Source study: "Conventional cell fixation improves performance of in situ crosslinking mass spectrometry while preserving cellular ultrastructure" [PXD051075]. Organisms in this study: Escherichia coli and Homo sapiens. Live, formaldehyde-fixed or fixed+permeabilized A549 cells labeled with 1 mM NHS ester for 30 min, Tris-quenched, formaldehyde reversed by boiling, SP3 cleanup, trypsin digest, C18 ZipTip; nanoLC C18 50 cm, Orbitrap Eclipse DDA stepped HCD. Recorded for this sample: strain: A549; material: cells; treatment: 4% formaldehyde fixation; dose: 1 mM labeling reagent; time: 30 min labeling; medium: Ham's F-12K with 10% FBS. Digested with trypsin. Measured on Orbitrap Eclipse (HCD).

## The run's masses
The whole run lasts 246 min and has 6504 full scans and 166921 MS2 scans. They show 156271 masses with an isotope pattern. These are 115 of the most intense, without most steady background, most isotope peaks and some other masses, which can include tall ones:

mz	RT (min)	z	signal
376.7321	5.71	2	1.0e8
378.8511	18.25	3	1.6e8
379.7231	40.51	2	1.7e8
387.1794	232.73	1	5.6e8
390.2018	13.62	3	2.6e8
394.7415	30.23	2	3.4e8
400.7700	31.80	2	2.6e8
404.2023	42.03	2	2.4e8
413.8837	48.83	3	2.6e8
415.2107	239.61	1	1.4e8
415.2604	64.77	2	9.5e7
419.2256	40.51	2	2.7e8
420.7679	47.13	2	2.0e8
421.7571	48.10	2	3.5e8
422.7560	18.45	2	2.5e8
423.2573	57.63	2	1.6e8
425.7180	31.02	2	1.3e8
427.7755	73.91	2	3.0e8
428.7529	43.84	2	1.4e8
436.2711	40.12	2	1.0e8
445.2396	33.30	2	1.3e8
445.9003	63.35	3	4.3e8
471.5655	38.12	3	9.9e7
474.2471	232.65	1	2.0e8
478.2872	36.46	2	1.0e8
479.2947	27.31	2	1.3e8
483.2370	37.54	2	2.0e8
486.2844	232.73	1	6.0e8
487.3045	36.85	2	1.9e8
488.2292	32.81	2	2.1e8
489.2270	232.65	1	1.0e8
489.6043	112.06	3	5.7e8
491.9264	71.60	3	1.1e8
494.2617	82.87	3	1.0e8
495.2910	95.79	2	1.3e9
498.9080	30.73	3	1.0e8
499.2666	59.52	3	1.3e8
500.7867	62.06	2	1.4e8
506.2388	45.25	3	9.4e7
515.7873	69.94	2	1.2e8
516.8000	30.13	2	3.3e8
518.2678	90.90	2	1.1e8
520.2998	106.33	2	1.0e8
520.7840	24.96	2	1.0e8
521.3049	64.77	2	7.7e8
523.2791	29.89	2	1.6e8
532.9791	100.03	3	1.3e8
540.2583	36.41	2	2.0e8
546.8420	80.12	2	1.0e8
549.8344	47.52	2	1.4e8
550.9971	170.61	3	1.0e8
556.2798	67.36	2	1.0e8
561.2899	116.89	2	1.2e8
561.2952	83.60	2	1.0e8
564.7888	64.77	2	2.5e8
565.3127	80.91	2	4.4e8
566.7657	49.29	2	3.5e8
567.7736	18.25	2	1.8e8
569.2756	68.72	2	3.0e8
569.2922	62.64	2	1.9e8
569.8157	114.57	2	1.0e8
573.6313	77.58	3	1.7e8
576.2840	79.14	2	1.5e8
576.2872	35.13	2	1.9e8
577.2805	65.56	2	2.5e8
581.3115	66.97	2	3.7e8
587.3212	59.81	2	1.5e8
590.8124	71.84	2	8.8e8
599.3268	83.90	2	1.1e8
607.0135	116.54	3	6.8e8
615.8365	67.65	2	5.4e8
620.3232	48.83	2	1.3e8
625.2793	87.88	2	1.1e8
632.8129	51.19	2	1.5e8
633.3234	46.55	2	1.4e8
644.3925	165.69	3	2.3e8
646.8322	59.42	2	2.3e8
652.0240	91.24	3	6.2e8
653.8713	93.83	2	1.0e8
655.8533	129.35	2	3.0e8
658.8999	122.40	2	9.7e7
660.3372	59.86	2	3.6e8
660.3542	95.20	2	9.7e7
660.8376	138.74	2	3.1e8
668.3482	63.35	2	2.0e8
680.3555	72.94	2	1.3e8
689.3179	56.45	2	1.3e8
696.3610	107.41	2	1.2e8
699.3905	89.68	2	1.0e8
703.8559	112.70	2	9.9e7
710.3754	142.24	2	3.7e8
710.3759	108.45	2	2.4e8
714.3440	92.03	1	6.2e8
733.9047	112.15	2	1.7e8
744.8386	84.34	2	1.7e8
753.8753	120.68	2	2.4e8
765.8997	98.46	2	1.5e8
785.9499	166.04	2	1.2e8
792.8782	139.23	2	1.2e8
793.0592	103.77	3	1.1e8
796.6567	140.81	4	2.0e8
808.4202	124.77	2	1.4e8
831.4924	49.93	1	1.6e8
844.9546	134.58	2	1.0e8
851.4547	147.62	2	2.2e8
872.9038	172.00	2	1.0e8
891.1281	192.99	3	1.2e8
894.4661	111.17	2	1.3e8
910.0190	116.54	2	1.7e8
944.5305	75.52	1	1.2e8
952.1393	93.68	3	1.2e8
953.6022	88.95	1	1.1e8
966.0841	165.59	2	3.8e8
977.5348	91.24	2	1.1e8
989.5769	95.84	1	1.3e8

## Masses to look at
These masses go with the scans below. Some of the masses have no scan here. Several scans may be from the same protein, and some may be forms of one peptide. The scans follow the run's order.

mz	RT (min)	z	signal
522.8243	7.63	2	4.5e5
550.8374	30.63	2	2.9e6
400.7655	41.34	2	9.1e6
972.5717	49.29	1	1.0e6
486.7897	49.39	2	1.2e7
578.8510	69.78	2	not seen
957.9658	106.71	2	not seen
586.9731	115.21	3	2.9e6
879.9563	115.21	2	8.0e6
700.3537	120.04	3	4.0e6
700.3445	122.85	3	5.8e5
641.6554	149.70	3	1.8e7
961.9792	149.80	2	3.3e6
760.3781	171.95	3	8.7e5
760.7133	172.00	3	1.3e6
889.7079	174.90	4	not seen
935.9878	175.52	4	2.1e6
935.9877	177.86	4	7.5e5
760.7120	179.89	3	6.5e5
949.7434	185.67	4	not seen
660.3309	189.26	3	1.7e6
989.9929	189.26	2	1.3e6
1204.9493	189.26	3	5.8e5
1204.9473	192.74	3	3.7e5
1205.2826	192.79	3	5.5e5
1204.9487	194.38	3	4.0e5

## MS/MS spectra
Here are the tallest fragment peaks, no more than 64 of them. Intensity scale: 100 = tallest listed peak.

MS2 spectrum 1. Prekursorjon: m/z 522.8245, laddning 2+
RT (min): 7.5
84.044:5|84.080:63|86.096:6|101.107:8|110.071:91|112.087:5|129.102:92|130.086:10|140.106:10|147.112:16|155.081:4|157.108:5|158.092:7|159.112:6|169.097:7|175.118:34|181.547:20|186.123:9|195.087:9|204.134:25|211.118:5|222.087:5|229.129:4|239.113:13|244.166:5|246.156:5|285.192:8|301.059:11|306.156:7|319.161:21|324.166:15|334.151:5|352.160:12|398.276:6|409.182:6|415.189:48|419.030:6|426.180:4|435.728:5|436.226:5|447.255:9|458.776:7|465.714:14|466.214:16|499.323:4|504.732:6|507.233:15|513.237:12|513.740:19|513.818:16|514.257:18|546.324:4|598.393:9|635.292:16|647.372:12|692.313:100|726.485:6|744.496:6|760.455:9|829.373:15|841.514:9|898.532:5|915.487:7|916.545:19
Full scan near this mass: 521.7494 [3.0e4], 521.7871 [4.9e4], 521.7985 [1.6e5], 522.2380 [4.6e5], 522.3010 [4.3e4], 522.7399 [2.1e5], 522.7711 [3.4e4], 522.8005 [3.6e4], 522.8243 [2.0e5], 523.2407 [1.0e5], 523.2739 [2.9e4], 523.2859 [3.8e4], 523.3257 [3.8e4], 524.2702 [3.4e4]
Marked peaks: 147.112 (y1+), 204.134 (y2+), 319.161 (y3+), 447.255 (y4+), 546.324 (y5+), 647.372 (y6+), 760.455 (y7+), 916.545 (y9+), 458.776 (y9++), 186.123 (b2+), 285.192 (b3+), 398.276 (b4+), 499.323 (b5+), 598.393 (b6+), 726.485 (b7+), 841.514 (b8+), 898.532 (b9+), 129.102 (y1-H2O+), 130.086 (y1-NH3+), 169.097 (b2-NH3+), 101.107 (a1+), 513.818 (precursor-H2O++), 84.080 (imm K-NH3), 86.096 (imm L/I)
Best candidate: KGVITVKDGK - firm
Protein: 60 kDa heat shock protein, mitochondrial (HSPD1, P10809)

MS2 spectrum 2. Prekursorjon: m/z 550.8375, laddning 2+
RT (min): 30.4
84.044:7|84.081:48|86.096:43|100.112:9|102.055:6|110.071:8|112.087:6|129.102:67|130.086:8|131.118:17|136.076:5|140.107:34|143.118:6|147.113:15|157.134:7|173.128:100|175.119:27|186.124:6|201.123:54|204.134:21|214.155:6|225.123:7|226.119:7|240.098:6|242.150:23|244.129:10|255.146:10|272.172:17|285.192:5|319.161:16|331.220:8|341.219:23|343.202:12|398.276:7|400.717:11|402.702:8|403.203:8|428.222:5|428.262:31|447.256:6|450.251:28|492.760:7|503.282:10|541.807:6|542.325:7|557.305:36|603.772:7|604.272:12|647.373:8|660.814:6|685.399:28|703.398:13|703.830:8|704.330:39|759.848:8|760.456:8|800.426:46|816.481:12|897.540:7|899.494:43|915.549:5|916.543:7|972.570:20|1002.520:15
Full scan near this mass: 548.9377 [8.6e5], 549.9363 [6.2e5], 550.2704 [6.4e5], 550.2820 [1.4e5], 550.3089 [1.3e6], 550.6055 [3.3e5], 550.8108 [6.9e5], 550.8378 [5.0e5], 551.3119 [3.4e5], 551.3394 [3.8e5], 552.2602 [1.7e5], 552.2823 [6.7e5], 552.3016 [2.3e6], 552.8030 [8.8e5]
Against scan 1, this peptide measures about 56.03 Da heavier. The peaks in common include scan 1's b2+, b3+, b4+, y1+, y2+ and y3+. Shifted by that mass: scan 1's b8+ to 897.540, y4+ to 503.282, y6+ to 703.398, y7+ to 816.481, y9+ to 972.570.
Marked peaks: 147.113 (y1+), 204.134 (y2+), 319.161 (y3+), 503.282 (y4+), 703.398 (y6+), 816.481 (y7+), 915.549 (y8+), 972.570 (y9+), 186.124 (b2+), 285.192 (b3+), 398.276 (b4+), 897.540 (b8+), 129.102 (y1-H2O+), 130.086 (y1-NH3+), 542.325 (precursor-NH3++), 84.081 (imm K-NH3), 86.096 (imm L/I)
Best candidate: KGVITVK(+56.03)DGK - fair; else K(+56.03)GVITVKDGK - speculative
These differ only in where the modification sits.
Protein: 60 kDa heat shock protein, mitochondrial (HSPD1, P10809)

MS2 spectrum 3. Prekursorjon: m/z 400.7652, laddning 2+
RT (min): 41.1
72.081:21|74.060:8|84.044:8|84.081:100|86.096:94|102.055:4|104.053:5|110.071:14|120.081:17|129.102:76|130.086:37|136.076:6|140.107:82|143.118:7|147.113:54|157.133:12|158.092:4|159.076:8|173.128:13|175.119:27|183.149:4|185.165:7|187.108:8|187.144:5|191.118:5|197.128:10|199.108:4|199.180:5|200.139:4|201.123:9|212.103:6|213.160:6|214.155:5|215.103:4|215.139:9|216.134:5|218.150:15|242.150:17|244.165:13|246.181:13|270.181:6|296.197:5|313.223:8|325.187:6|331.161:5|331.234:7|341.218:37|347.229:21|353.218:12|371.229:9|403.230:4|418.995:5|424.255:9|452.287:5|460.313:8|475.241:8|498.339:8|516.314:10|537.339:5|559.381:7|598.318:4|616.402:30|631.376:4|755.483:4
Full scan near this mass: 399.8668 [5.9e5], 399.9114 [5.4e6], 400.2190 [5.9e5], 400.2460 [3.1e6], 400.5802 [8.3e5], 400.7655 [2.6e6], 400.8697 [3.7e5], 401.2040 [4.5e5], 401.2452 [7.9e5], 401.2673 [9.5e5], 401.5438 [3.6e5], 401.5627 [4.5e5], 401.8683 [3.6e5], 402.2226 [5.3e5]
Marked peaks: 147.113 (y1+), 246.181 (y2+), 347.229 (y3+), 460.313 (y4+), 559.381 (y5+), 616.402 (y6+), 242.150 (b2+), 341.218 (b3+), 129.102 (y1-H2O+), 130.086 (y1-NH3+), 537.339 (b5-H2O+), 157.133 (a1+), 214.155 (a2+), 313.223 (a3+), 270.181 (internal GVI), 371.229 (internal GVIT), 72.081 (imm V), 74.060 (imm T), 84.081 (imm K-NH3), 86.096 (imm L/I)
Best candidate: K(+56.03)GVITVK - fair; else (+56.03)-KGVITVK - speculative
These differ only in where the modification sits.
Protein: 60 kDa heat shock protein, mitochondrial (HSPD1, P10809)

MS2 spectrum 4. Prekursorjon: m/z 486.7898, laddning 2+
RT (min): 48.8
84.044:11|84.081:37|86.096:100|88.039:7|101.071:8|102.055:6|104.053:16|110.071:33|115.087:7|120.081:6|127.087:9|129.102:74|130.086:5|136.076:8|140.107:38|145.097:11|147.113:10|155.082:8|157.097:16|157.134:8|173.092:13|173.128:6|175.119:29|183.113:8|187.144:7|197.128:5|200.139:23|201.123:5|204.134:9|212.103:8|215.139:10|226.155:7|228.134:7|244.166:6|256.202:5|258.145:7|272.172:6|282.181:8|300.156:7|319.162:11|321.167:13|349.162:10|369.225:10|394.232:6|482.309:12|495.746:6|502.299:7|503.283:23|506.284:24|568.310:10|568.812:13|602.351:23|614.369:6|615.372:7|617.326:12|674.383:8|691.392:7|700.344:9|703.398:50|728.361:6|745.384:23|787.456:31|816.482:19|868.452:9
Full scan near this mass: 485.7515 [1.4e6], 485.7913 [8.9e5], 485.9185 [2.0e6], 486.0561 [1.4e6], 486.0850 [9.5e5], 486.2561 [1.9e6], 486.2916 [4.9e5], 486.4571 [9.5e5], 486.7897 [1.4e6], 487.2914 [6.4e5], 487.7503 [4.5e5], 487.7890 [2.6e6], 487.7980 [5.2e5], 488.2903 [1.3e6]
Relative to scan 1, the neutral mass is about 72.07 Da lighter. Shared peaks include that scan's y1+, y2+ and y3+.
Marked peaks: 147.113 (y1+), 204.134 (y2+), 319.162 (y3+), 503.283 (y4+), 602.351 (y5+), 703.398 (y6+), 816.482 (y7+), 157.097 (b2+), 130.086 (y1-NH3+), 129.102 (a2+), 84.081 (imm K-NH3), 86.096 (imm L/I), 88.039 (imm D)
Best candidate: GVITVK(+56.03)DGK - good
Protein: 60 kDa heat shock protein, mitochondrial (HSPD1, P10809)

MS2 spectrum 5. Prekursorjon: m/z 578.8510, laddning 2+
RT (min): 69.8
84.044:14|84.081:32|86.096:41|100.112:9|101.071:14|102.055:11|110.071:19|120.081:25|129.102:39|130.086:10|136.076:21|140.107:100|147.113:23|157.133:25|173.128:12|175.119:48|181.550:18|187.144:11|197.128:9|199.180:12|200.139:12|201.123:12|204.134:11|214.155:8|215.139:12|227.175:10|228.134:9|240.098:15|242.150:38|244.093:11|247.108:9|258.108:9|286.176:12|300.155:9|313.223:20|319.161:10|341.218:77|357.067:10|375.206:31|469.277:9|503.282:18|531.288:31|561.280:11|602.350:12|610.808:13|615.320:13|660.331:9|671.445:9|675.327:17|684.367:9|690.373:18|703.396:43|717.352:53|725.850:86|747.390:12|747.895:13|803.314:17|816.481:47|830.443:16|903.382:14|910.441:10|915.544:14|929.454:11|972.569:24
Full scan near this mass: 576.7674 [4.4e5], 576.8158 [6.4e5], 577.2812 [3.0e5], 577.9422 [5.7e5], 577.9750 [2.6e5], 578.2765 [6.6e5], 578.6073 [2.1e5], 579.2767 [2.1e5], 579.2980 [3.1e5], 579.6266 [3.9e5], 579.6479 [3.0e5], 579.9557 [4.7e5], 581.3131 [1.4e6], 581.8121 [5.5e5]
Compared with scan 1, this peptide measures about 112.05 Da heavier. Recurring here: scan 1's y1+, y2+ and y3+.
Marked peaks: 147.113 (y1+), 204.134 (y2+), 319.161 (y3+), 503.282 (y4+), 602.350 (y5+), 703.396 (y6+), 816.481 (y7+), 915.544 (y8+), 972.569 (y9+), 242.150 (b2+), 341.218 (b3+), 129.102 (y1-H2O+), 130.086 (y1-NH3+), 157.133 (a1+), 214.155 (a2+), 313.223 (a3+), 84.081 (imm K-NH3), 86.096 (imm L/I)
Best candidate: K(+56.03)GVITVK(+56.03)DGK - good
Protein: 60 kDa heat shock protein, mitochondrial (HSPD1, P10809)

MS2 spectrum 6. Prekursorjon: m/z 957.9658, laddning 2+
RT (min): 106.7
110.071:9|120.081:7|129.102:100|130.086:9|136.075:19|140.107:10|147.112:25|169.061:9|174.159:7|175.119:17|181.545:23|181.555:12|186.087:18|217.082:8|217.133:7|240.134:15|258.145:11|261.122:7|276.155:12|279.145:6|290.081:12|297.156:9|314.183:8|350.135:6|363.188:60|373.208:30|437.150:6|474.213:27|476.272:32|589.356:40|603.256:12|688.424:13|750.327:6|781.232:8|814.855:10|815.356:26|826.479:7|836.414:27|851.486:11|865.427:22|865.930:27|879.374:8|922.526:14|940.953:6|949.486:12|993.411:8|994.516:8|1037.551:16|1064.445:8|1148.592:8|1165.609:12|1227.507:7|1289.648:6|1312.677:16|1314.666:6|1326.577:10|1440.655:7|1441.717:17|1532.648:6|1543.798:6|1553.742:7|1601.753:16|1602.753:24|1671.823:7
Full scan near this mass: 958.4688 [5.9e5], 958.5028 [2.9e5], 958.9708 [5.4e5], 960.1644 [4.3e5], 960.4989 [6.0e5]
Marked peaks: 147.112 (y1+), 276.155 (y2+), 363.188 (y3+), 476.272 (y4+), 589.356 (y5+), 688.424 (y6+), 851.486 (y7+), 922.526 (y8+), 1037.551 (y9+), 1165.609 (y10+), 1312.677 (y11+), 1441.717 (y12+), 1601.753 (y13+), 865.427 (y14++), 186.087 (b2+), 314.183 (b3+), 474.213 (b4+), 603.256 (b5+), 750.327 (b6+), 993.411 (b8+), 1064.445 (b9+), 1227.507 (b10+), 1326.577 (b11+), 129.102 (y1-H2O+), 130.086 (y1-NH3+), 258.145 (y2-H2O+), 1148.592 (y10-NH3+), 169.061 (b2-NH3+), 297.156 (b3-NH3+), 217.082 (internal SE), 290.081 (internal C(+57.02)E), 350.135 (internal DAY), 437.150 (internal C(+57.02)EF), 120.081 (imm F), 136.075 (imm Y), 865.930 (y14++ 13C), 1602.753 (y13+ 13C)
Best candidate: GQKC(+57.02)EFQDAYVLLSEK - firm
Protein: 60 kDa heat shock protein, mitochondrial (HSPD1, P10809)

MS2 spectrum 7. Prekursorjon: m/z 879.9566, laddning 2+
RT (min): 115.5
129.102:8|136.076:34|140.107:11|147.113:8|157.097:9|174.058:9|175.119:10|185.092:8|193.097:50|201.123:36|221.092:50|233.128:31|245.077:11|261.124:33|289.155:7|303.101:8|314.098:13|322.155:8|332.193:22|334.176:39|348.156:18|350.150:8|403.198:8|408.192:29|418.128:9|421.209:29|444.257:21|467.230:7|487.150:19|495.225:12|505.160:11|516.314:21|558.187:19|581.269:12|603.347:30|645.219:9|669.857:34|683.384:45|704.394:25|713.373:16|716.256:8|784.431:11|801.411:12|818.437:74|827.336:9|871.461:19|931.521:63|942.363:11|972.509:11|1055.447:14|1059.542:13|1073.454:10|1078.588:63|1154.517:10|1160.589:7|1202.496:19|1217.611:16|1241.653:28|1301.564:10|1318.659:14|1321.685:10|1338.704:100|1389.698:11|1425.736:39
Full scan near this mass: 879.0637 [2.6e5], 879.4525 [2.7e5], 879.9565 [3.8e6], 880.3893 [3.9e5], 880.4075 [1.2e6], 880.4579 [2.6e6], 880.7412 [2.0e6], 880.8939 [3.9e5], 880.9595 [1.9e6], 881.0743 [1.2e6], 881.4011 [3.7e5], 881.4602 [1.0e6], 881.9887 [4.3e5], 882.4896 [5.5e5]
Marked peaks: 147.113 (y1+), 332.193 (y3+), 516.314 (y4+), 603.347 (y5+), 704.394 (y6+), 818.437 (y7+), 931.521 (y8+), 1078.588 (y9+), 1241.653 (y10+), 1338.704 (y11+), 669.857 (y11++), 1425.736 (y12+), 713.373 (y12++), 221.092 (b2+), 334.176 (b3+), 421.209 (b4+), 129.102 (y1-H2O+), 801.411 (y7-NH3+), 1321.685 (y11-NH3+), 403.198 (b4-H2O+), 193.097 (a2+), 157.097 (internal SP-CO), 185.092 (internal SP), 201.123 (internal IS), 233.128 (internal PY-CO), 261.124 (internal PY), 348.156 (internal SPY), 408.192 (internal PYF), 495.225 (internal SPYF), 136.076 (imm Y)
Best candidate: GYISPYFINTSK(+56.03)GQK - good
Protein: 60 kDa heat shock protein, mitochondrial (HSPD1, P10809)

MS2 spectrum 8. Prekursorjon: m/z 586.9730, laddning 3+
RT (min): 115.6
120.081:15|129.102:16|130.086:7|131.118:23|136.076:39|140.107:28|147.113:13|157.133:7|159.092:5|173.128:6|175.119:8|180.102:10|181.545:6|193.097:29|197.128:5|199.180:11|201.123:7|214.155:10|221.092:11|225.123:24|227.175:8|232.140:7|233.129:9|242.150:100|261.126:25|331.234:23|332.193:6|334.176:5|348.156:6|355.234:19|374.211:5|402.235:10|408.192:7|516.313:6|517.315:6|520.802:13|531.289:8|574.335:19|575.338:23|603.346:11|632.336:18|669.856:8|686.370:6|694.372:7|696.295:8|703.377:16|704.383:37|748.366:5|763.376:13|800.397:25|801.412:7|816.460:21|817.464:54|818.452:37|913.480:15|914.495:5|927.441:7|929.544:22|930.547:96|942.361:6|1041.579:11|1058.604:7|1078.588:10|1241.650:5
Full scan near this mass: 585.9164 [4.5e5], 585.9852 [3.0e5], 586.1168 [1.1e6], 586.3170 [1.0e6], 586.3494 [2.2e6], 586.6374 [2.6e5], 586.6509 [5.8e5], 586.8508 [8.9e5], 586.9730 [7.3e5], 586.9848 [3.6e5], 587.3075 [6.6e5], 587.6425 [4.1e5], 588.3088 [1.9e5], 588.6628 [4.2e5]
The same neutral mass as scan 7, at another charge and at about the same time. Recurring here: scan 7's b3+, y1+, y3+, y4+, y5+, y9+, y10+ and y11++.
Marked peaks: 147.113 (y1+), 332.193 (y3+), 516.313 (y4+), 603.346 (y5+), 1078.588 (y9+), 1241.650 (y10+), 669.856 (y11++), 221.092 (b2+), 334.176 (b3+), 129.102 (y1-H2O+), 130.086 (y1-NH3+), 801.412 (y7-NH3+), 914.495 (y8-NH3+), 531.289 (y9-NH3++), 193.097 (a2+), 348.156 (internal SPY), 408.192 (internal PYF), 120.081 (imm F), 136.076 (imm Y)
Best candidate: GYISPYFINTSK(+56.03)GQK - fair
Protein: 60 kDa heat shock protein, mitochondrial (HSPD1, P10809), if the peptide is right

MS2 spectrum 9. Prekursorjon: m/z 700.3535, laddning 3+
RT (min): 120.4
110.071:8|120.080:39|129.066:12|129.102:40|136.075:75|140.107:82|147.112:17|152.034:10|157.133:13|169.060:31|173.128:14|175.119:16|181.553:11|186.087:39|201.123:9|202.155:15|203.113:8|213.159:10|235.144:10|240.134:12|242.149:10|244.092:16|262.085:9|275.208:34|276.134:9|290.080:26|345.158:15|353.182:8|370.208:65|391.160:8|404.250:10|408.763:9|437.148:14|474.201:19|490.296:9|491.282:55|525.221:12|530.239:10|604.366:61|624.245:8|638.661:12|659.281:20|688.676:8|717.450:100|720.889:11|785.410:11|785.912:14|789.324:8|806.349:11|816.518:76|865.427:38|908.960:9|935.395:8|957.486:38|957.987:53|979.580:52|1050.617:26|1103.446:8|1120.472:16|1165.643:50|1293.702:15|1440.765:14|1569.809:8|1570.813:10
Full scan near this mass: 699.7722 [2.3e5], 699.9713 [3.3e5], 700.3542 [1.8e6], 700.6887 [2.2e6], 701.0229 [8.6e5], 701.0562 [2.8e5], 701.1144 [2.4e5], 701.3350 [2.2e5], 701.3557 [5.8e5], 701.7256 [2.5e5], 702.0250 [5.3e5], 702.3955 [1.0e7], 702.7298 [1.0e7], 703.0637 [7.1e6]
Relative to scan 6, the neutral mass is about 184.12 Da heavier. The peaks in common include scan 6's b2+ and y1+. Shifted by that mass, divided by the ion's charge: scan 6's y14++ to 957.486 (y15++ here).
Marked peaks: 147.112 (y1+), 275.208 (y2+), 404.250 (y3+), 491.282 (y4+), 604.366 (y5+), 717.450 (y6+), 816.518 (y7+), 408.763 (y7++), 979.580 (y8+), 490.296 (y8++), 1050.617 (y9+), 1165.643 (y10+), 1293.702 (y11+), 1440.765 (y12+), 720.889 (y12++), 1569.809 (y13+), 785.410 (y13++), 865.427 (y14++), 957.486 (y15++), 638.661 (y15+++), 186.087 (b2+), 370.208 (b3+), 530.239 (b4+), 659.281 (b5+), 806.349 (b6+), 525.221 (b8++), 1120.472 (b9+), 129.102 (y1-H2O+), 169.060 (b2-NH3+), 353.182 (b3-NH3+), 789.324 (b6-NH3+), 1103.446 (b9-NH3+), 173.128 (internal LS-CO), 201.123 (internal LS), 213.159 (internal VL), 244.092 (internal QD), 262.085 (internal C(+57.02)E-CO), 276.134 (internal FQ), 290.080 (internal C(+57.02)E), 345.158 (internal K(+56.03)C(+57.02)), 391.160 (internal FQD), 437.148 (internal C(+57.02)EF), 474.201 (internal K(+56.03)C(+57.02)E), 120.080 (imm F), 136.075 (imm Y), 785.912 (y13++ 13C), 957.987 (y15++ 13C), 1570.813 (y13+ 13C)
Best candidate: GQK(+56.03)C(+57.02)EFQDAYVLLSEKK - good
Protein: 60 kDa heat shock protein, mitochondrial (HSPD1, P10809)

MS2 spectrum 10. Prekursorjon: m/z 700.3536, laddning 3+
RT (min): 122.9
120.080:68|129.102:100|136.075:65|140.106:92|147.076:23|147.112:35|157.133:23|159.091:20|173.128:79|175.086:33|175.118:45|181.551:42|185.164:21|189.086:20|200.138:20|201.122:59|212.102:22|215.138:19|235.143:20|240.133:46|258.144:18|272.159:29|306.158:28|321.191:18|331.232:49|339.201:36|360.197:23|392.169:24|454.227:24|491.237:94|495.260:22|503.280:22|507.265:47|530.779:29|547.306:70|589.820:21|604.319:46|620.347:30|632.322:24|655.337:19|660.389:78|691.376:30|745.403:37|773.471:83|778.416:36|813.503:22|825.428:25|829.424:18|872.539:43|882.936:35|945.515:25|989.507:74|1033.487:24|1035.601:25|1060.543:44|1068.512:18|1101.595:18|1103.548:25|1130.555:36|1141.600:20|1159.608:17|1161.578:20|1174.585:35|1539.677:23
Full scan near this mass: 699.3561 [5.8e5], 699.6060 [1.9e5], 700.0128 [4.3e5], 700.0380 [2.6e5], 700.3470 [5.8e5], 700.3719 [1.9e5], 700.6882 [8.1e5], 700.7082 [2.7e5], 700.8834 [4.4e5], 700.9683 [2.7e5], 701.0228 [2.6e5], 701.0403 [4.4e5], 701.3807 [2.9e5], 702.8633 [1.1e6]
Marked peaks: 147.112 (y1+), 331.232 (y2+), 547.306 (y4+), 660.389 (y5+), 773.471 (y6+), 872.539 (y7+), 1035.601 (y8+), 129.102 (y1-H2O+), 120.080 (imm F), 136.075 (imm Y)
Best candidate: GQKC(+57.02)EFQDAYVLLSEK(+56.03)K - tentative
Protein: 60 kDa heat shock protein, mitochondrial (HSPD1, P10809), if the peptide is right

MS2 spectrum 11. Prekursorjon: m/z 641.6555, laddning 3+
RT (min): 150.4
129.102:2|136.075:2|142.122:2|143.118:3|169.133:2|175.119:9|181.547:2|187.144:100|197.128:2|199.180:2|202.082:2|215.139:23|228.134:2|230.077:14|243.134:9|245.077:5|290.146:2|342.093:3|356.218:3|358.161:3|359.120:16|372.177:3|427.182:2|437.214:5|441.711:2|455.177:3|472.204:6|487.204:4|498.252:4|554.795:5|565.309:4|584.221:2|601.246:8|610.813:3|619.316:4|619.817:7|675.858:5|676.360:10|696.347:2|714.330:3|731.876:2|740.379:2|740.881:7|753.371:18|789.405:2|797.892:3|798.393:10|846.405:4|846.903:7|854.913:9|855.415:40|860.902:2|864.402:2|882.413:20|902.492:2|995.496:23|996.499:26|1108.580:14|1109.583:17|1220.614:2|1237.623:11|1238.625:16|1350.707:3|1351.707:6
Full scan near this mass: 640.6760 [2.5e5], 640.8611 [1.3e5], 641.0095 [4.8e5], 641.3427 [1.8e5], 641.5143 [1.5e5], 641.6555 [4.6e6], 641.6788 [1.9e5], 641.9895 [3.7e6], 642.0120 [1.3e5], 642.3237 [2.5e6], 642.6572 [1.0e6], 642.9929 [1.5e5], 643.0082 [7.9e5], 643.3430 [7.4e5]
Marked peaks: 175.119 (y1+), 290.146 (y2+), 437.214 (y3+), 565.309 (y4+), 696.347 (y5+), 753.371 (y6+), 882.413 (y7+), 441.711 (y7++), 995.496 (y8+), 498.252 (y8++), 1108.580 (y9+), 554.795 (y9++), 1237.623 (y10+), 619.316 (y10++), 1350.707 (y11+), 675.858 (y11++), 740.379 (y12++), 797.892 (y13++), 854.913 (y14++), 215.139 (b2+), 864.402 (y7-H2O+), 846.405 (y14-NH3++), 197.128 (b2-H2O+), 427.182 (b4-NH3+), 187.144 (a2+), 202.082 (internal ND-CO), 228.134 (internal LN), 230.077 (internal ND), 243.134 (internal EL), 245.077 (internal DE), 356.218 (internal LEI), 358.161 (internal DEL), 359.120 (internal NDE), 372.177 (internal ELE), 472.204 (internal LNDE), 487.204 (internal DELE), 996.499 (y8+ 13C), 1109.583 (y9+ 13C), 1238.625 (y10+ 13C)
Best candidate: TLNDELEIIEGMKFDR - firm
Protein: 60 kDa heat shock protein, mitochondrial (HSPD1, P10809)

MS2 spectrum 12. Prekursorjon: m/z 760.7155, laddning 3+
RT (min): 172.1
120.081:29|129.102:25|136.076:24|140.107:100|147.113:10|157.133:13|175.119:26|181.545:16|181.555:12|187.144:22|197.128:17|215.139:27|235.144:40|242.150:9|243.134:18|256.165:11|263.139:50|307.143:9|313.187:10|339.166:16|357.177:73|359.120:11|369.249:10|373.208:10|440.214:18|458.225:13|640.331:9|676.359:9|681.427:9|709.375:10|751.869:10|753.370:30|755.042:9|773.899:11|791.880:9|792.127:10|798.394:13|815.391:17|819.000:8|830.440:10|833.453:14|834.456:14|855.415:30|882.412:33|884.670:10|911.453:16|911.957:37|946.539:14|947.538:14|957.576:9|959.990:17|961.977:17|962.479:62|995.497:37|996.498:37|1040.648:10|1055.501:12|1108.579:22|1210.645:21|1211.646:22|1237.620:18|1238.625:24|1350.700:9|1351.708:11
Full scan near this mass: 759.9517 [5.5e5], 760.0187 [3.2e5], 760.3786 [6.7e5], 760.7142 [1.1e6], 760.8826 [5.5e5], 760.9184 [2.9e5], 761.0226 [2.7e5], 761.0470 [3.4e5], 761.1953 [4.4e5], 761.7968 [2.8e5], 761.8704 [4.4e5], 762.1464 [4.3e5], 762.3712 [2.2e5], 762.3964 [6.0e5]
Marked peaks: 175.119 (y1+), 753.370 (y6+), 882.412 (y7+), 995.497 (y8+), 1108.579 (y9+), 1237.620 (y10+), 1350.700 (y11+), 911.453 (y15++), 961.977 (y16++), 357.177 (b3+), 458.225 (b4+), 339.166 (b3-H2O+), 440.214 (b4-H2O+), 359.120 (internal NDE), 120.081 (imm F), 911.957 (y15++ 13C), 962.479 (y16++ 13C), 996.498 (y8+ 13C), 1238.625 (y10+ 13C), 1351.708 (y11+ 13C)
Best candidate: DGK(+56.03)TLNDELEIIEGMKFDR picked at isotope +1 - good
Protein: 60 kDa heat shock protein, mitochondrial (HSPD1, P10809)

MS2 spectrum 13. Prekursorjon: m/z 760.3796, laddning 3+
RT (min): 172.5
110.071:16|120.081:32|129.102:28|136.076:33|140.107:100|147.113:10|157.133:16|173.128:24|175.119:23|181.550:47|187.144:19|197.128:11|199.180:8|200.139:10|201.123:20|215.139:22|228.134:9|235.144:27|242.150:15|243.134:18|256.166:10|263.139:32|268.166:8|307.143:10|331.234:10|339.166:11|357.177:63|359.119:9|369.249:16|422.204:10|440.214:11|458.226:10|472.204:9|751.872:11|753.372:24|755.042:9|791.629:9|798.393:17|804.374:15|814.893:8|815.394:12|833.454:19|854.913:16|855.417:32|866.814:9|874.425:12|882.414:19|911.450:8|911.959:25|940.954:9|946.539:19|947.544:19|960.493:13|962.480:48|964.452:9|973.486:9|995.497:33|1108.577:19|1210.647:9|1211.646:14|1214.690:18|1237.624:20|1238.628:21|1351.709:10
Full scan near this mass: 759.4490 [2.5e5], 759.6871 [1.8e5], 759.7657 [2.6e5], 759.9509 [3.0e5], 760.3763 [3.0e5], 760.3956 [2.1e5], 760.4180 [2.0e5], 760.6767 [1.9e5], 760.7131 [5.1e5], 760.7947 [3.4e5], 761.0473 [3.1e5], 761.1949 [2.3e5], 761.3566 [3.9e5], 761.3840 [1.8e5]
Compared with scan 11, the neutral mass is about 356.17 Da heavier. Shared peaks include that scan's y1+, y6+, y7+, y8+, y9+, y10+ and y14++.
Marked peaks: 175.119 (y1+), 753.372 (y6+), 882.414 (y7+), 995.497 (y8+), 1108.577 (y9+), 1237.624 (y10+), 854.913 (y14++), 911.450 (y15++), 357.177 (b3+), 458.226 (b4+), 339.166 (b3-H2O+), 440.214 (b4-H2O+), 359.119 (internal NDE), 472.204 (internal LNDE), 120.081 (imm F), 855.417 (y14++ 13C), 1238.628 (y10+ 13C)
Best candidate: DGK(+56.03)TLNDELEIIEGMKFDR - good
Protein: 60 kDa heat shock protein, mitochondrial (HSPD1, P10809)

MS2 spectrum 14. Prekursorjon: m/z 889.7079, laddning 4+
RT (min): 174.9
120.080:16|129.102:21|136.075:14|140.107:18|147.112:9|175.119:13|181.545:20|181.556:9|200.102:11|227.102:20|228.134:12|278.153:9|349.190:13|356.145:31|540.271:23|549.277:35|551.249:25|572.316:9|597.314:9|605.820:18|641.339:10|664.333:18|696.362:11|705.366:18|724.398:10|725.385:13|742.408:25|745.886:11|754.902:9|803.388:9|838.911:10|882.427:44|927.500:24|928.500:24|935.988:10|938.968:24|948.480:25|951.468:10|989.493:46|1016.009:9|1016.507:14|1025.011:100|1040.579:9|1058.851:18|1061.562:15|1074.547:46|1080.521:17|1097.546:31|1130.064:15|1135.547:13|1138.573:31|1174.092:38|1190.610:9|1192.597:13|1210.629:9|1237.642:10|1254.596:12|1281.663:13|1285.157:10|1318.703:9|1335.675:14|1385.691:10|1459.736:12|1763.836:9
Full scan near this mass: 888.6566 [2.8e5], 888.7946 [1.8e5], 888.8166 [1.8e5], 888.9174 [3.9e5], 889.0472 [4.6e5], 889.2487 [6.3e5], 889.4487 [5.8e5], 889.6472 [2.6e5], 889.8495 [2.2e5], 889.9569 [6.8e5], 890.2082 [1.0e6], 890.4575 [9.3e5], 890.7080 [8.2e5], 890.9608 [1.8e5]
Marked peaks: 147.112 (y1+), 278.153 (y2+), 349.190 (y3+), 551.249 (y5+), 664.333 (y6+), 948.480 (y9+), 1061.562 (y10+), 1190.610 (y11+), 1318.703 (y12+), 745.886 (y14++), 742.408 (b7+), 1097.546 (b10+), 549.277 (b10++), 1210.629 (b11+), 605.820 (b11++), 1281.663 (b12+), 641.339 (b12++), 705.366 (b13++), 754.902 (b14++), 129.102 (y1-H2O+), 1016.009 (y20-NH3++), 724.398 (b7-H2O+), 725.385 (b7-NH3+), 1080.521 (b10-NH3+), 540.271 (b10-H2O++), 696.362 (b13-H2O++), 200.102 (internal AQ), 227.102 (internal PE), 228.134 (internal QV), 356.145 (internal PEE), 1016.507 (y20-NH3++ 13C)
Best candidate: QSKPVTTPEEIAQVATISANGDKEIGNIISDAMK - good
Protein: 60 kDa heat shock protein, mitochondrial (HSPD1, P10809)

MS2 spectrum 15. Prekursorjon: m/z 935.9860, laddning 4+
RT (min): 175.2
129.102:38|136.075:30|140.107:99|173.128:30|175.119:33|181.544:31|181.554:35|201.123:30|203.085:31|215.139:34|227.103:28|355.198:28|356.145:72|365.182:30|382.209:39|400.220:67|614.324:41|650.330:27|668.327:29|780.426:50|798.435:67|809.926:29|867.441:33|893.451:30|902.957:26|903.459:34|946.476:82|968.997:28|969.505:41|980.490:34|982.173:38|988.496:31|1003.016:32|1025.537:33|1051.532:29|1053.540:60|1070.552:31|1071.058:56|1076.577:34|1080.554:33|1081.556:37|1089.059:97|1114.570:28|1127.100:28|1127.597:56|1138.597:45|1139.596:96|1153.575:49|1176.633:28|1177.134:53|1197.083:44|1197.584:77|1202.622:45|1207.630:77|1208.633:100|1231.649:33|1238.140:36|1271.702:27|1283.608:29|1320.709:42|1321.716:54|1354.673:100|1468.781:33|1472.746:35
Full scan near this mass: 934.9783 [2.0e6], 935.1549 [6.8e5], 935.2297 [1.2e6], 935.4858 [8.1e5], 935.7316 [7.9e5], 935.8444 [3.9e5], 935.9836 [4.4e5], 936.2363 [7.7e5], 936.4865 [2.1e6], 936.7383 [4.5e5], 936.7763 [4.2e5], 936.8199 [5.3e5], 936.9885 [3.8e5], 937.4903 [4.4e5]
Marked peaks: 1076.577 (y10+), 809.926 (y15++), 867.441 (y16++), 902.957 (y17++), 946.476 (y18++), 1003.016 (y19++), 1053.540 (y20++), 1089.059 (y21++), 1138.597 (y22++), 1202.622 (y23++), 1238.140 (y24++), 1114.570 (y32+++), 400.220 (b3+), 798.435 (b7+), 1153.575 (b10+), 129.102 (y1-H2O+), 1080.554 (y21-NH3++), 382.209 (b3-H2O+), 780.426 (b7-H2O+), 1081.556 (b21-H2O++), 356.145 (internal PEE), 668.327 (internal PEEIAQ), 903.459 (y17++ 13C)
Best candidate: QSK(+56.03)PVTTPEEIAQVATISAN(+0.98)GDKEIGNIISDAMKK - tentative
Protein: 60 kDa heat shock protein, mitochondrial (HSPD1, P10809), if the peptide is right

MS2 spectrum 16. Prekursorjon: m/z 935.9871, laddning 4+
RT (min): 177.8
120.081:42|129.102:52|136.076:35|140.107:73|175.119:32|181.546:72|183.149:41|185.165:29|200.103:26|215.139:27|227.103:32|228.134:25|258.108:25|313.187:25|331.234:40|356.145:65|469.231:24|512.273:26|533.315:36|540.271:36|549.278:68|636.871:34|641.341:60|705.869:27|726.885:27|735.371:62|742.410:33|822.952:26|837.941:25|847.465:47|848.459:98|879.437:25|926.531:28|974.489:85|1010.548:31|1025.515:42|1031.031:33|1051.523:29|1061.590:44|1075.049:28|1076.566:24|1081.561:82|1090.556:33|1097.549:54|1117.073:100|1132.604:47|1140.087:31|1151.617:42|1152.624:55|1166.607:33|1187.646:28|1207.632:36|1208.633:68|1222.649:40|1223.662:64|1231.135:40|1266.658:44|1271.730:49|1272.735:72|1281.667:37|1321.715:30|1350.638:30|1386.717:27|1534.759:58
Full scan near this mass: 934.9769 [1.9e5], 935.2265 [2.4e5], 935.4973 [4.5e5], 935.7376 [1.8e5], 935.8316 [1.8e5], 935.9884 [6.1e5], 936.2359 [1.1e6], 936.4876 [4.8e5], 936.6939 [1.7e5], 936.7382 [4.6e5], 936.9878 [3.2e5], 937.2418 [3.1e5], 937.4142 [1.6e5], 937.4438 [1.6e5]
Marked peaks: 331.234 (y2+), 533.315 (y4+), 735.371 (y6+), 848.459 (y7+), 1132.604 (y10+), 837.941 (y15++), 974.489 (y18++), 1031.031 (y19++), 1081.561 (y20++), 1117.073 (y21++), 1166.607 (y22++), 742.410 (b7+), 1097.549 (b10+), 549.278 (b10++), 1281.667 (b12+), 641.341 (b12++), 129.102 (y1-H2O+), 540.271 (b10-H2O++), 1025.515 (b20-NH3++), 313.187 (internal SKP), 356.145 (internal PEE), 469.231 (internal PEEI)
Best candidate: QSKPVTTPEEIAQVATISAN(+0.98)GDKEIGNIISDAMK(+56.03)K - tentative
Protein: 60 kDa heat shock protein, mitochondrial (HSPD1, P10809), if the peptide is right

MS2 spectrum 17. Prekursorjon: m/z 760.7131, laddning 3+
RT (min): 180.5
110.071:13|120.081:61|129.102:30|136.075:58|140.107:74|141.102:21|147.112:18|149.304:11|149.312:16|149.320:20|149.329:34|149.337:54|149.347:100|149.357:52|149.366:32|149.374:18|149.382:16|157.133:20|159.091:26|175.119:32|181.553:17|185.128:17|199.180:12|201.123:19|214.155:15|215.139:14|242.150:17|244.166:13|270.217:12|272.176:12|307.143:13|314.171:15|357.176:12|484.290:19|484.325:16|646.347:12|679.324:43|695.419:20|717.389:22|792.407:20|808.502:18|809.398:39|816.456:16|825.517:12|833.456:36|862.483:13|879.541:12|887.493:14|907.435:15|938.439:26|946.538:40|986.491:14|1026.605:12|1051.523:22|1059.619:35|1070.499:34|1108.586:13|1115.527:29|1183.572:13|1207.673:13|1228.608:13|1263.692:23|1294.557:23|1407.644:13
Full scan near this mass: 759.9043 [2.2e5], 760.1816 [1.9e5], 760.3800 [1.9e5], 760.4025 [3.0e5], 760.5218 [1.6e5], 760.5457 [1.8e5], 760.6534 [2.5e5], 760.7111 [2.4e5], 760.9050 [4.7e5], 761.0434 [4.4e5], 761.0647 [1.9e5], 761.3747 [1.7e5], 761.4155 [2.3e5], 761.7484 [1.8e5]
Marked peaks: 175.119 (y1+), 809.398 (y6+), 938.439 (y7+), 1051.523 (y8+), 986.491 (b9+), 1115.527 (b10+), 1228.608 (b11+), 120.081 (imm F)
Best candidate: DGKTLNDELEIIEGMK(+56.03)FDR picked at isotope +1 - tentative
Protein: 60 kDa heat shock protein, mitochondrial (HSPD1, P10809), if the peptide is right

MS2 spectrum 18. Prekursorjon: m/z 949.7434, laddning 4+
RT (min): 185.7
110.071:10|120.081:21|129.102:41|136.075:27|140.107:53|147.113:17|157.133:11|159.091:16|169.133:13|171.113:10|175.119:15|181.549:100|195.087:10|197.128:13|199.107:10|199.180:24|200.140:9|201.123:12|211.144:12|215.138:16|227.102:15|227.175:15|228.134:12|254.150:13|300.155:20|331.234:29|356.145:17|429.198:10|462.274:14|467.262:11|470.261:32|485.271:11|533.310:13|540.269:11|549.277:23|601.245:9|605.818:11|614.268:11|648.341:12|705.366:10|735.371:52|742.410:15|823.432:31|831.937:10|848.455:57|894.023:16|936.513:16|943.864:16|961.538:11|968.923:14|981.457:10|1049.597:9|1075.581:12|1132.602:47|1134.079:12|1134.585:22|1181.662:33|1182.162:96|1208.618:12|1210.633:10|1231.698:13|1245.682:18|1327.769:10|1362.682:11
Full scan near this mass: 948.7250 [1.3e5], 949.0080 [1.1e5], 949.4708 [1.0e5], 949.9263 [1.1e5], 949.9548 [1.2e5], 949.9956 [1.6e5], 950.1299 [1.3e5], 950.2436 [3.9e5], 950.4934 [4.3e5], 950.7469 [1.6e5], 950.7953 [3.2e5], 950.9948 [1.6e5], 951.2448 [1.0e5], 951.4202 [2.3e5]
Marked peaks: 147.113 (y1+), 331.234 (y2+), 462.274 (y3+), 533.310 (y4+), 648.341 (y5+), 735.371 (y6+), 848.455 (y7+), 961.538 (y8+), 1075.581 (y9+), 1132.602 (y10+), 1245.682 (y11+), 742.410 (b7+), 549.277 (b10++), 1210.633 (b11+), 605.818 (b11++), 705.366 (b13++), 129.102 (y1-H2O+), 540.269 (b10-H2O++), 831.937 (b16-H2O++), 300.155 (internal TTP), 356.145 (internal PEE), 429.198 (internal DK(+56.03)E)
Best candidate: QSKPVTTPEEIAQVATISANGDK(+56.03)EIGNIISDAMK(+56.03)K - tentative
Protein: 60 kDa heat shock protein, mitochondrial (HSPD1, P10809), if the peptide is right

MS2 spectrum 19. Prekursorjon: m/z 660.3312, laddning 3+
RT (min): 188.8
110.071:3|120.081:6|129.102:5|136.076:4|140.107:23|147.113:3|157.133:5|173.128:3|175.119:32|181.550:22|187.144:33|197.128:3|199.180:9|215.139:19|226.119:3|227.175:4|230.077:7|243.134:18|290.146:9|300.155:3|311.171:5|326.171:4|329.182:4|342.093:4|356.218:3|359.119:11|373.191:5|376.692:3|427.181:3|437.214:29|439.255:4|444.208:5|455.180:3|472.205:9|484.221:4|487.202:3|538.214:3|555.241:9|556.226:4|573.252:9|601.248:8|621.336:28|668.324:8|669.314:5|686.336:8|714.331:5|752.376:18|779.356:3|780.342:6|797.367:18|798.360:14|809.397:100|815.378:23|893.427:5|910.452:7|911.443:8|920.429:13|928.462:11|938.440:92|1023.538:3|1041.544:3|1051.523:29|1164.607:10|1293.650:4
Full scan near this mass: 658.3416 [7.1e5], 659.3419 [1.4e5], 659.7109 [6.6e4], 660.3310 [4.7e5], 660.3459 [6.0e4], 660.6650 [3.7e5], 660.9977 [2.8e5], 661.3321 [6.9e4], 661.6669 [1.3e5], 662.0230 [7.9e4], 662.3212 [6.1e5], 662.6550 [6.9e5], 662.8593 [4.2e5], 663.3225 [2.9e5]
Compared with scan 11, the neutral mass is about 56.03 Da heavier. Recurring here: that scan's b2+, y1+, y2+ and y3+. Moved by the same mass: that scan's y4+ to 621.336, y5+ to 752.376, y6+ to 809.397, y7+ to 938.440, y8+ to 1051.523.
Marked peaks: 175.119 (y1+), 290.146 (y2+), 437.214 (y3+), 621.336 (y4+), 311.171 (y4++), 752.376 (y5+), 376.692 (y5++), 809.397 (y6+), 938.440 (y7+), 1051.523 (y8+), 1164.607 (y9+), 1293.650 (y10+), 215.139 (b2+), 329.182 (b3+), 444.208 (b4+), 573.252 (b5+), 686.336 (b6+), 815.378 (b7+), 928.462 (b8+), 1041.544 (b9+), 920.429 (y7-H2O+), 197.128 (b2-H2O+), 427.181 (b4-NH3+), 555.241 (b5-H2O+), 556.226 (b5-NH3+), 668.324 (b6-H2O+), 669.314 (b6-NH3+), 797.367 (b7-H2O+), 910.452 (b8-H2O+), 911.443 (b8-NH3+), 1023.538 (b9-H2O+), 187.144 (a2+), 199.180 (internal II-CO), 227.175 (internal II), 230.077 (internal ND), 243.134 (internal EL), 300.155 (internal IEG), 356.218 (internal LEI), 359.119 (internal NDE), 373.191 (internal GMK(+56.03)), 472.205 (internal LNDE), 487.202 (internal DELE), 120.081 (imm F)
Best candidate: TLNDELEIIEGMK(+56.03)FDR - good
Protein: 60 kDa heat shock protein, mitochondrial (HSPD1, P10809)

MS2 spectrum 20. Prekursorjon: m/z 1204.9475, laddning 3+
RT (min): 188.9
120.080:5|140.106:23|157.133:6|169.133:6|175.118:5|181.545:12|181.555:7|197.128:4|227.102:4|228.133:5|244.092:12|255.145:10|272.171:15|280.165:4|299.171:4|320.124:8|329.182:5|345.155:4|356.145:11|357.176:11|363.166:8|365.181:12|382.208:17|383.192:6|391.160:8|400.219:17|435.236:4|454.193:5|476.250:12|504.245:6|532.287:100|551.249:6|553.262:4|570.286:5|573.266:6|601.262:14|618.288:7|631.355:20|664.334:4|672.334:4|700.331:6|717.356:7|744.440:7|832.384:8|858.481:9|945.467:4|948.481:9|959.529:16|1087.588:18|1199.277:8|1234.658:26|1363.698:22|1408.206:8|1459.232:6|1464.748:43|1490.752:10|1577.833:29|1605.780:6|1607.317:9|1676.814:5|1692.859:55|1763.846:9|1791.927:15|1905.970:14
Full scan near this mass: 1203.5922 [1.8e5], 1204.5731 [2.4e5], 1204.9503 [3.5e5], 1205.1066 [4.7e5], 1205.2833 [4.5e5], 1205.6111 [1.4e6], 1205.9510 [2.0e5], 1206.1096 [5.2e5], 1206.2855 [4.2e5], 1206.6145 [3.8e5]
Marked peaks: 551.249 (y5+), 664.334 (y6+), 948.481 (y9+), 1490.752 (y14+), 1605.780 (y15+), 1676.814 (y16+), 1763.846 (y17+), 1408.206 (y27++), 1607.317 (y31++), 400.219 (b3+), 382.208 (b3-H2O+), 383.192 (b3-NH3+), 1199.277 (precursor-NH3+++)
Best candidate: QSK(+56.03)PVTTPEEIAQVATISAN(+0.98)GDKEIGNIISDAMK - tentative
Protein: 60 kDa heat shock protein, mitochondrial (HSPD1, P10809), if the peptide is right

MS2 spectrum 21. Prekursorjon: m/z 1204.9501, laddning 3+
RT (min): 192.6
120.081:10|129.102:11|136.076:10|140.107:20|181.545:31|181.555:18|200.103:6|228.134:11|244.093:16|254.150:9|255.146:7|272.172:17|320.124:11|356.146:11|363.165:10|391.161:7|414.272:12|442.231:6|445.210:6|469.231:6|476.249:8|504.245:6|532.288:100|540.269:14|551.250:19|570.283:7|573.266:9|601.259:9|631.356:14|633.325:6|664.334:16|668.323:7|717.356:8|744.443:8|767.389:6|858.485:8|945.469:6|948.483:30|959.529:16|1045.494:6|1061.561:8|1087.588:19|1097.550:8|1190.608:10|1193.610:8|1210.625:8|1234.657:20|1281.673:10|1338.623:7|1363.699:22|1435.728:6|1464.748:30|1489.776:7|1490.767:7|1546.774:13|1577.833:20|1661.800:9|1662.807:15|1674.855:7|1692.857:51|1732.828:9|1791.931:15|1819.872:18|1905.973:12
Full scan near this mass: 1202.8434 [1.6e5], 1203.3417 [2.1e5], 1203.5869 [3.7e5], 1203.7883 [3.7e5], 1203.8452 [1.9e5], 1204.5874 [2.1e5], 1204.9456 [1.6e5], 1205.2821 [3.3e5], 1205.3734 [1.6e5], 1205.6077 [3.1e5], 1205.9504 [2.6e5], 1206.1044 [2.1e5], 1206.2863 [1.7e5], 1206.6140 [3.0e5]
Marked peaks: 551.250 (y5+), 664.334 (y6+), 948.483 (y9+), 1061.561 (y10+), 1190.608 (y11+), 1490.767 (y13+), 1661.800 (y15+), 1732.828 (y16+), 1819.872 (y17+), 1097.550 (b10+), 1210.625 (b11+), 1281.673 (b12+), 129.102 (y1-H2O+), 476.249 (b9-NH3++), 540.269 (b10-H2O++), 1193.610 (b11-NH3+), 356.146 (internal PEE), 442.231 (internal EIAQ), 469.231 (internal PEEI), 668.323 (internal PEEIAQ), 1662.807 (y15+ 13C)
Best candidate: QSKPVTTPEEIAQVATISANGDK(+57.02)EIGNIISDAMK - speculative
Protein: 60 kDa heat shock protein, mitochondrial (HSPD1, P10809), if the peptide is right

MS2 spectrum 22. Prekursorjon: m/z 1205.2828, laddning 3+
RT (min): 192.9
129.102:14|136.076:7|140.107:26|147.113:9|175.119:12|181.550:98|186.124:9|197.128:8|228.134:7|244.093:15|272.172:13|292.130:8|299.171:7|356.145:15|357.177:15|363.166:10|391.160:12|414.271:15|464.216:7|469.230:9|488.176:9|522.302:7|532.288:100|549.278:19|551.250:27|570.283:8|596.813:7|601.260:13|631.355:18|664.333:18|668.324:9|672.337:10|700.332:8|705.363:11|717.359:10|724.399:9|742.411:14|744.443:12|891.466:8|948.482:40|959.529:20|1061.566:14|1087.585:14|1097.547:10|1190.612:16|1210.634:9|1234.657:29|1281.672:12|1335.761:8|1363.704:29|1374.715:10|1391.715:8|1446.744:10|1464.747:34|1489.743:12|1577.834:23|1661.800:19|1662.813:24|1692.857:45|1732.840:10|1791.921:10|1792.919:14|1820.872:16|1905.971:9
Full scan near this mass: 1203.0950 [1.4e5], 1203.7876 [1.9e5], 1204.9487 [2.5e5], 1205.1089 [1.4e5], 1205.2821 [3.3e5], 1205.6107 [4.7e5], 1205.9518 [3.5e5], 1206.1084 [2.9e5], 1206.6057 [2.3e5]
Marked peaks: 147.113 (y1+), 464.216 (y4+), 551.250 (y5+), 664.333 (y6+), 891.466 (y8+), 948.482 (y9+), 1061.566 (y10+), 1190.612 (y11+), 1374.715 (y12+), 1489.743 (y13+), 1661.800 (y15+), 1732.840 (y16+), 742.411 (b7+), 1097.547 (b10+), 549.278 (b10++), 1210.634 (b11+), 1281.672 (b12+), 705.363 (b13++), 129.102 (y1-H2O+), 522.302 (b5-H2O+), 724.399 (b7-H2O+), 596.813 (b11-H2O++), 1391.715 (b13-H2O+), 244.093 (internal AN(+0.98)G), 299.171 (internal AQV), 356.145 (internal PEE), 357.177 (internal GDK(+56.03)), 469.230 (internal PEEI), 668.324 (internal PEEIAQ), 1662.813 (y15+ 13C)
Best candidate: QSKPVTTPEEIAQVATISAN(+0.98)GDK(+56.03)EIGNIISDAMK picked at isotope +1 - tentative
Protein: 60 kDa heat shock protein, mitochondrial (HSPD1, P10809), if the peptide is right

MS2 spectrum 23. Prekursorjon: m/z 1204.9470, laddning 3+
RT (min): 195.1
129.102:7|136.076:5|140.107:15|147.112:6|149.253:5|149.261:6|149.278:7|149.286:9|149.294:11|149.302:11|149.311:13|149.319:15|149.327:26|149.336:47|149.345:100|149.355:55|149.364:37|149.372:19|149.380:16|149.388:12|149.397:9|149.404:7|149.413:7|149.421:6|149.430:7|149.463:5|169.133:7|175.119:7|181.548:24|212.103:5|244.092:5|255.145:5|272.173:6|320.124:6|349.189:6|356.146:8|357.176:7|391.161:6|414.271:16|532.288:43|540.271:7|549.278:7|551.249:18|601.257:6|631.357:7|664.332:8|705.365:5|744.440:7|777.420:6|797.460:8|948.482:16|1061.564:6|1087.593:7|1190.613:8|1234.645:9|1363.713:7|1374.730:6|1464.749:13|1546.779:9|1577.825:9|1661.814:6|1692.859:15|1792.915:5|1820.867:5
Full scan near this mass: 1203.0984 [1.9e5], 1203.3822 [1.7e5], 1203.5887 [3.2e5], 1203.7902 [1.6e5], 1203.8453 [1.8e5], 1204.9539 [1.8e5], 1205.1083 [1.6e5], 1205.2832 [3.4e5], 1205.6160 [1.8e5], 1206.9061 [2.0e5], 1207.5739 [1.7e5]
Marked peaks: 147.112 (y1+), 349.189 (y3+), 551.249 (y5+), 664.332 (y6+), 777.420 (y7+), 948.482 (y9+), 1061.564 (y10+), 1190.613 (y11+), 1661.814 (y15+), 549.278 (b10++), 705.365 (b13++), 129.102 (y1-H2O+), 540.271 (b10-H2O++)
Best candidate: QSKPVTTPEEIAQVATISANGDK(+57.02)EIGNIISDAMK - speculative; else QSKPVTTPEEIAQVATISANGD(+57.02)KEIGNIISDAMK - speculative
These differ only in where the modification sits.
Protein: 60 kDa heat shock protein, mitochondrial (HSPD1, P10809), if the peptide is right

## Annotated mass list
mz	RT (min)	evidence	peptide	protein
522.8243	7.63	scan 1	KGVITVKDGK	HSPD1
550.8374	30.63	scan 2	KGVITVK(+56.03)DGK (site uncertain)	HSPD1
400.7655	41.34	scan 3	K(+56.03)GVITVK (site uncertain)	HSPD1
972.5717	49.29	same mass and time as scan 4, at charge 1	GVITVK(+56.03)DGK	HSPD1
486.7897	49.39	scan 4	GVITVK(+56.03)DGK	HSPD1
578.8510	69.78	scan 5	K(+56.03)GVITVK(+56.03)DGK	HSPD1
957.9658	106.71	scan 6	GQKC(+57.02)EFQDAYVLLSEK	HSPD1
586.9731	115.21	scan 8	GYISPYFINTSK(+56.03)GQK (uncertain)	HSPD1, if the peptide is right
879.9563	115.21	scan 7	GYISPYFINTSK(+56.03)GQK	HSPD1
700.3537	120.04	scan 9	GQK(+56.03)C(+57.02)EFQDAYVLLSEKK	HSPD1
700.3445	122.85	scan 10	GQKC(+57.02)EFQDAYVLLSEK(+56.03)K (only a guess)	HSPD1, if the peptide is right
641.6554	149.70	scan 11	TLNDELEIIEGMKFDR	HSPD1
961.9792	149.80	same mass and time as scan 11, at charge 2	TLNDELEIIEGMKFDR	HSPD1
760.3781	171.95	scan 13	DGK(+56.03)TLNDELEIIEGMKFDR	HSPD1
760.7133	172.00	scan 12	DGK(+56.03)TLNDELEIIEGMKFDR picked at isotope +1	HSPD1
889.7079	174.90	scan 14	QSKPVTTPEEIAQVATISANGDKEIGNIISDAMK	HSPD1
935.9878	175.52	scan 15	QSK(+56.03)PVTTPEEIAQVATISAN(+0.98)GDKEIGNIISDAMKK (only a guess)	HSPD1, if the peptide is right
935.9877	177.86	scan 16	QSKPVTTPEEIAQVATISAN(+0.98)GDKEIGNIISDAMK(+56.03)K (only a guess)	HSPD1, if the peptide is right
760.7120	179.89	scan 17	DGKTLNDELEIIEGMK(+56.03)FDR picked at isotope +1 (only a guess)	HSPD1, if the peptide is right
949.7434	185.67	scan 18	QSKPVTTPEEIAQVATISANGDK(+56.03)EIGNIISDAMK(+56.03)K (only a guess)	HSPD1, if the peptide is right
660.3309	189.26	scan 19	TLNDELEIIEGMK(+56.03)FDR	HSPD1
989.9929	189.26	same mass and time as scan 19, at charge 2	TLNDELEIIEGMK(+56.03)FDR	HSPD1
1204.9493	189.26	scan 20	QSK(+56.03)PVTTPEEIAQVATISAN(+0.98)GDKEIGNIISDAMK (only a guess)	HSPD1, if the peptide is right
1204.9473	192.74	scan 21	QSKPVTTPEEIAQVATISANGDK(+57.02)EIGNIISDAMK (only a guess)	HSPD1, if the peptide is right
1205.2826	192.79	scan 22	QSKPVTTPEEIAQVATISAN(+0.98)GDK(+56.03)EIGNIISDAMK picked at isotope +1 (only a guess)	HSPD1, if the peptide is right
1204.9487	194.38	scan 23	QSKPVTTPEEIAQVATISANGDK(+57.02)EIGNIISDAMK (only a guess)	HSPD1, if the peptide is right

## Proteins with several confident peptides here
- Scans 1, 2, 3, 4, 5, 6, 7, 9, 11, 12, 13, 14 and 19: 9 peptides of 60 kDa heat shock protein, mitochondrial (HSPD1, P10809). These scans cover residues 158-191 and 196-250 of its 573 residues. Scans 8, 10, 15, 16, 17, 18, 20, 21, 22 and 23 may belong here too.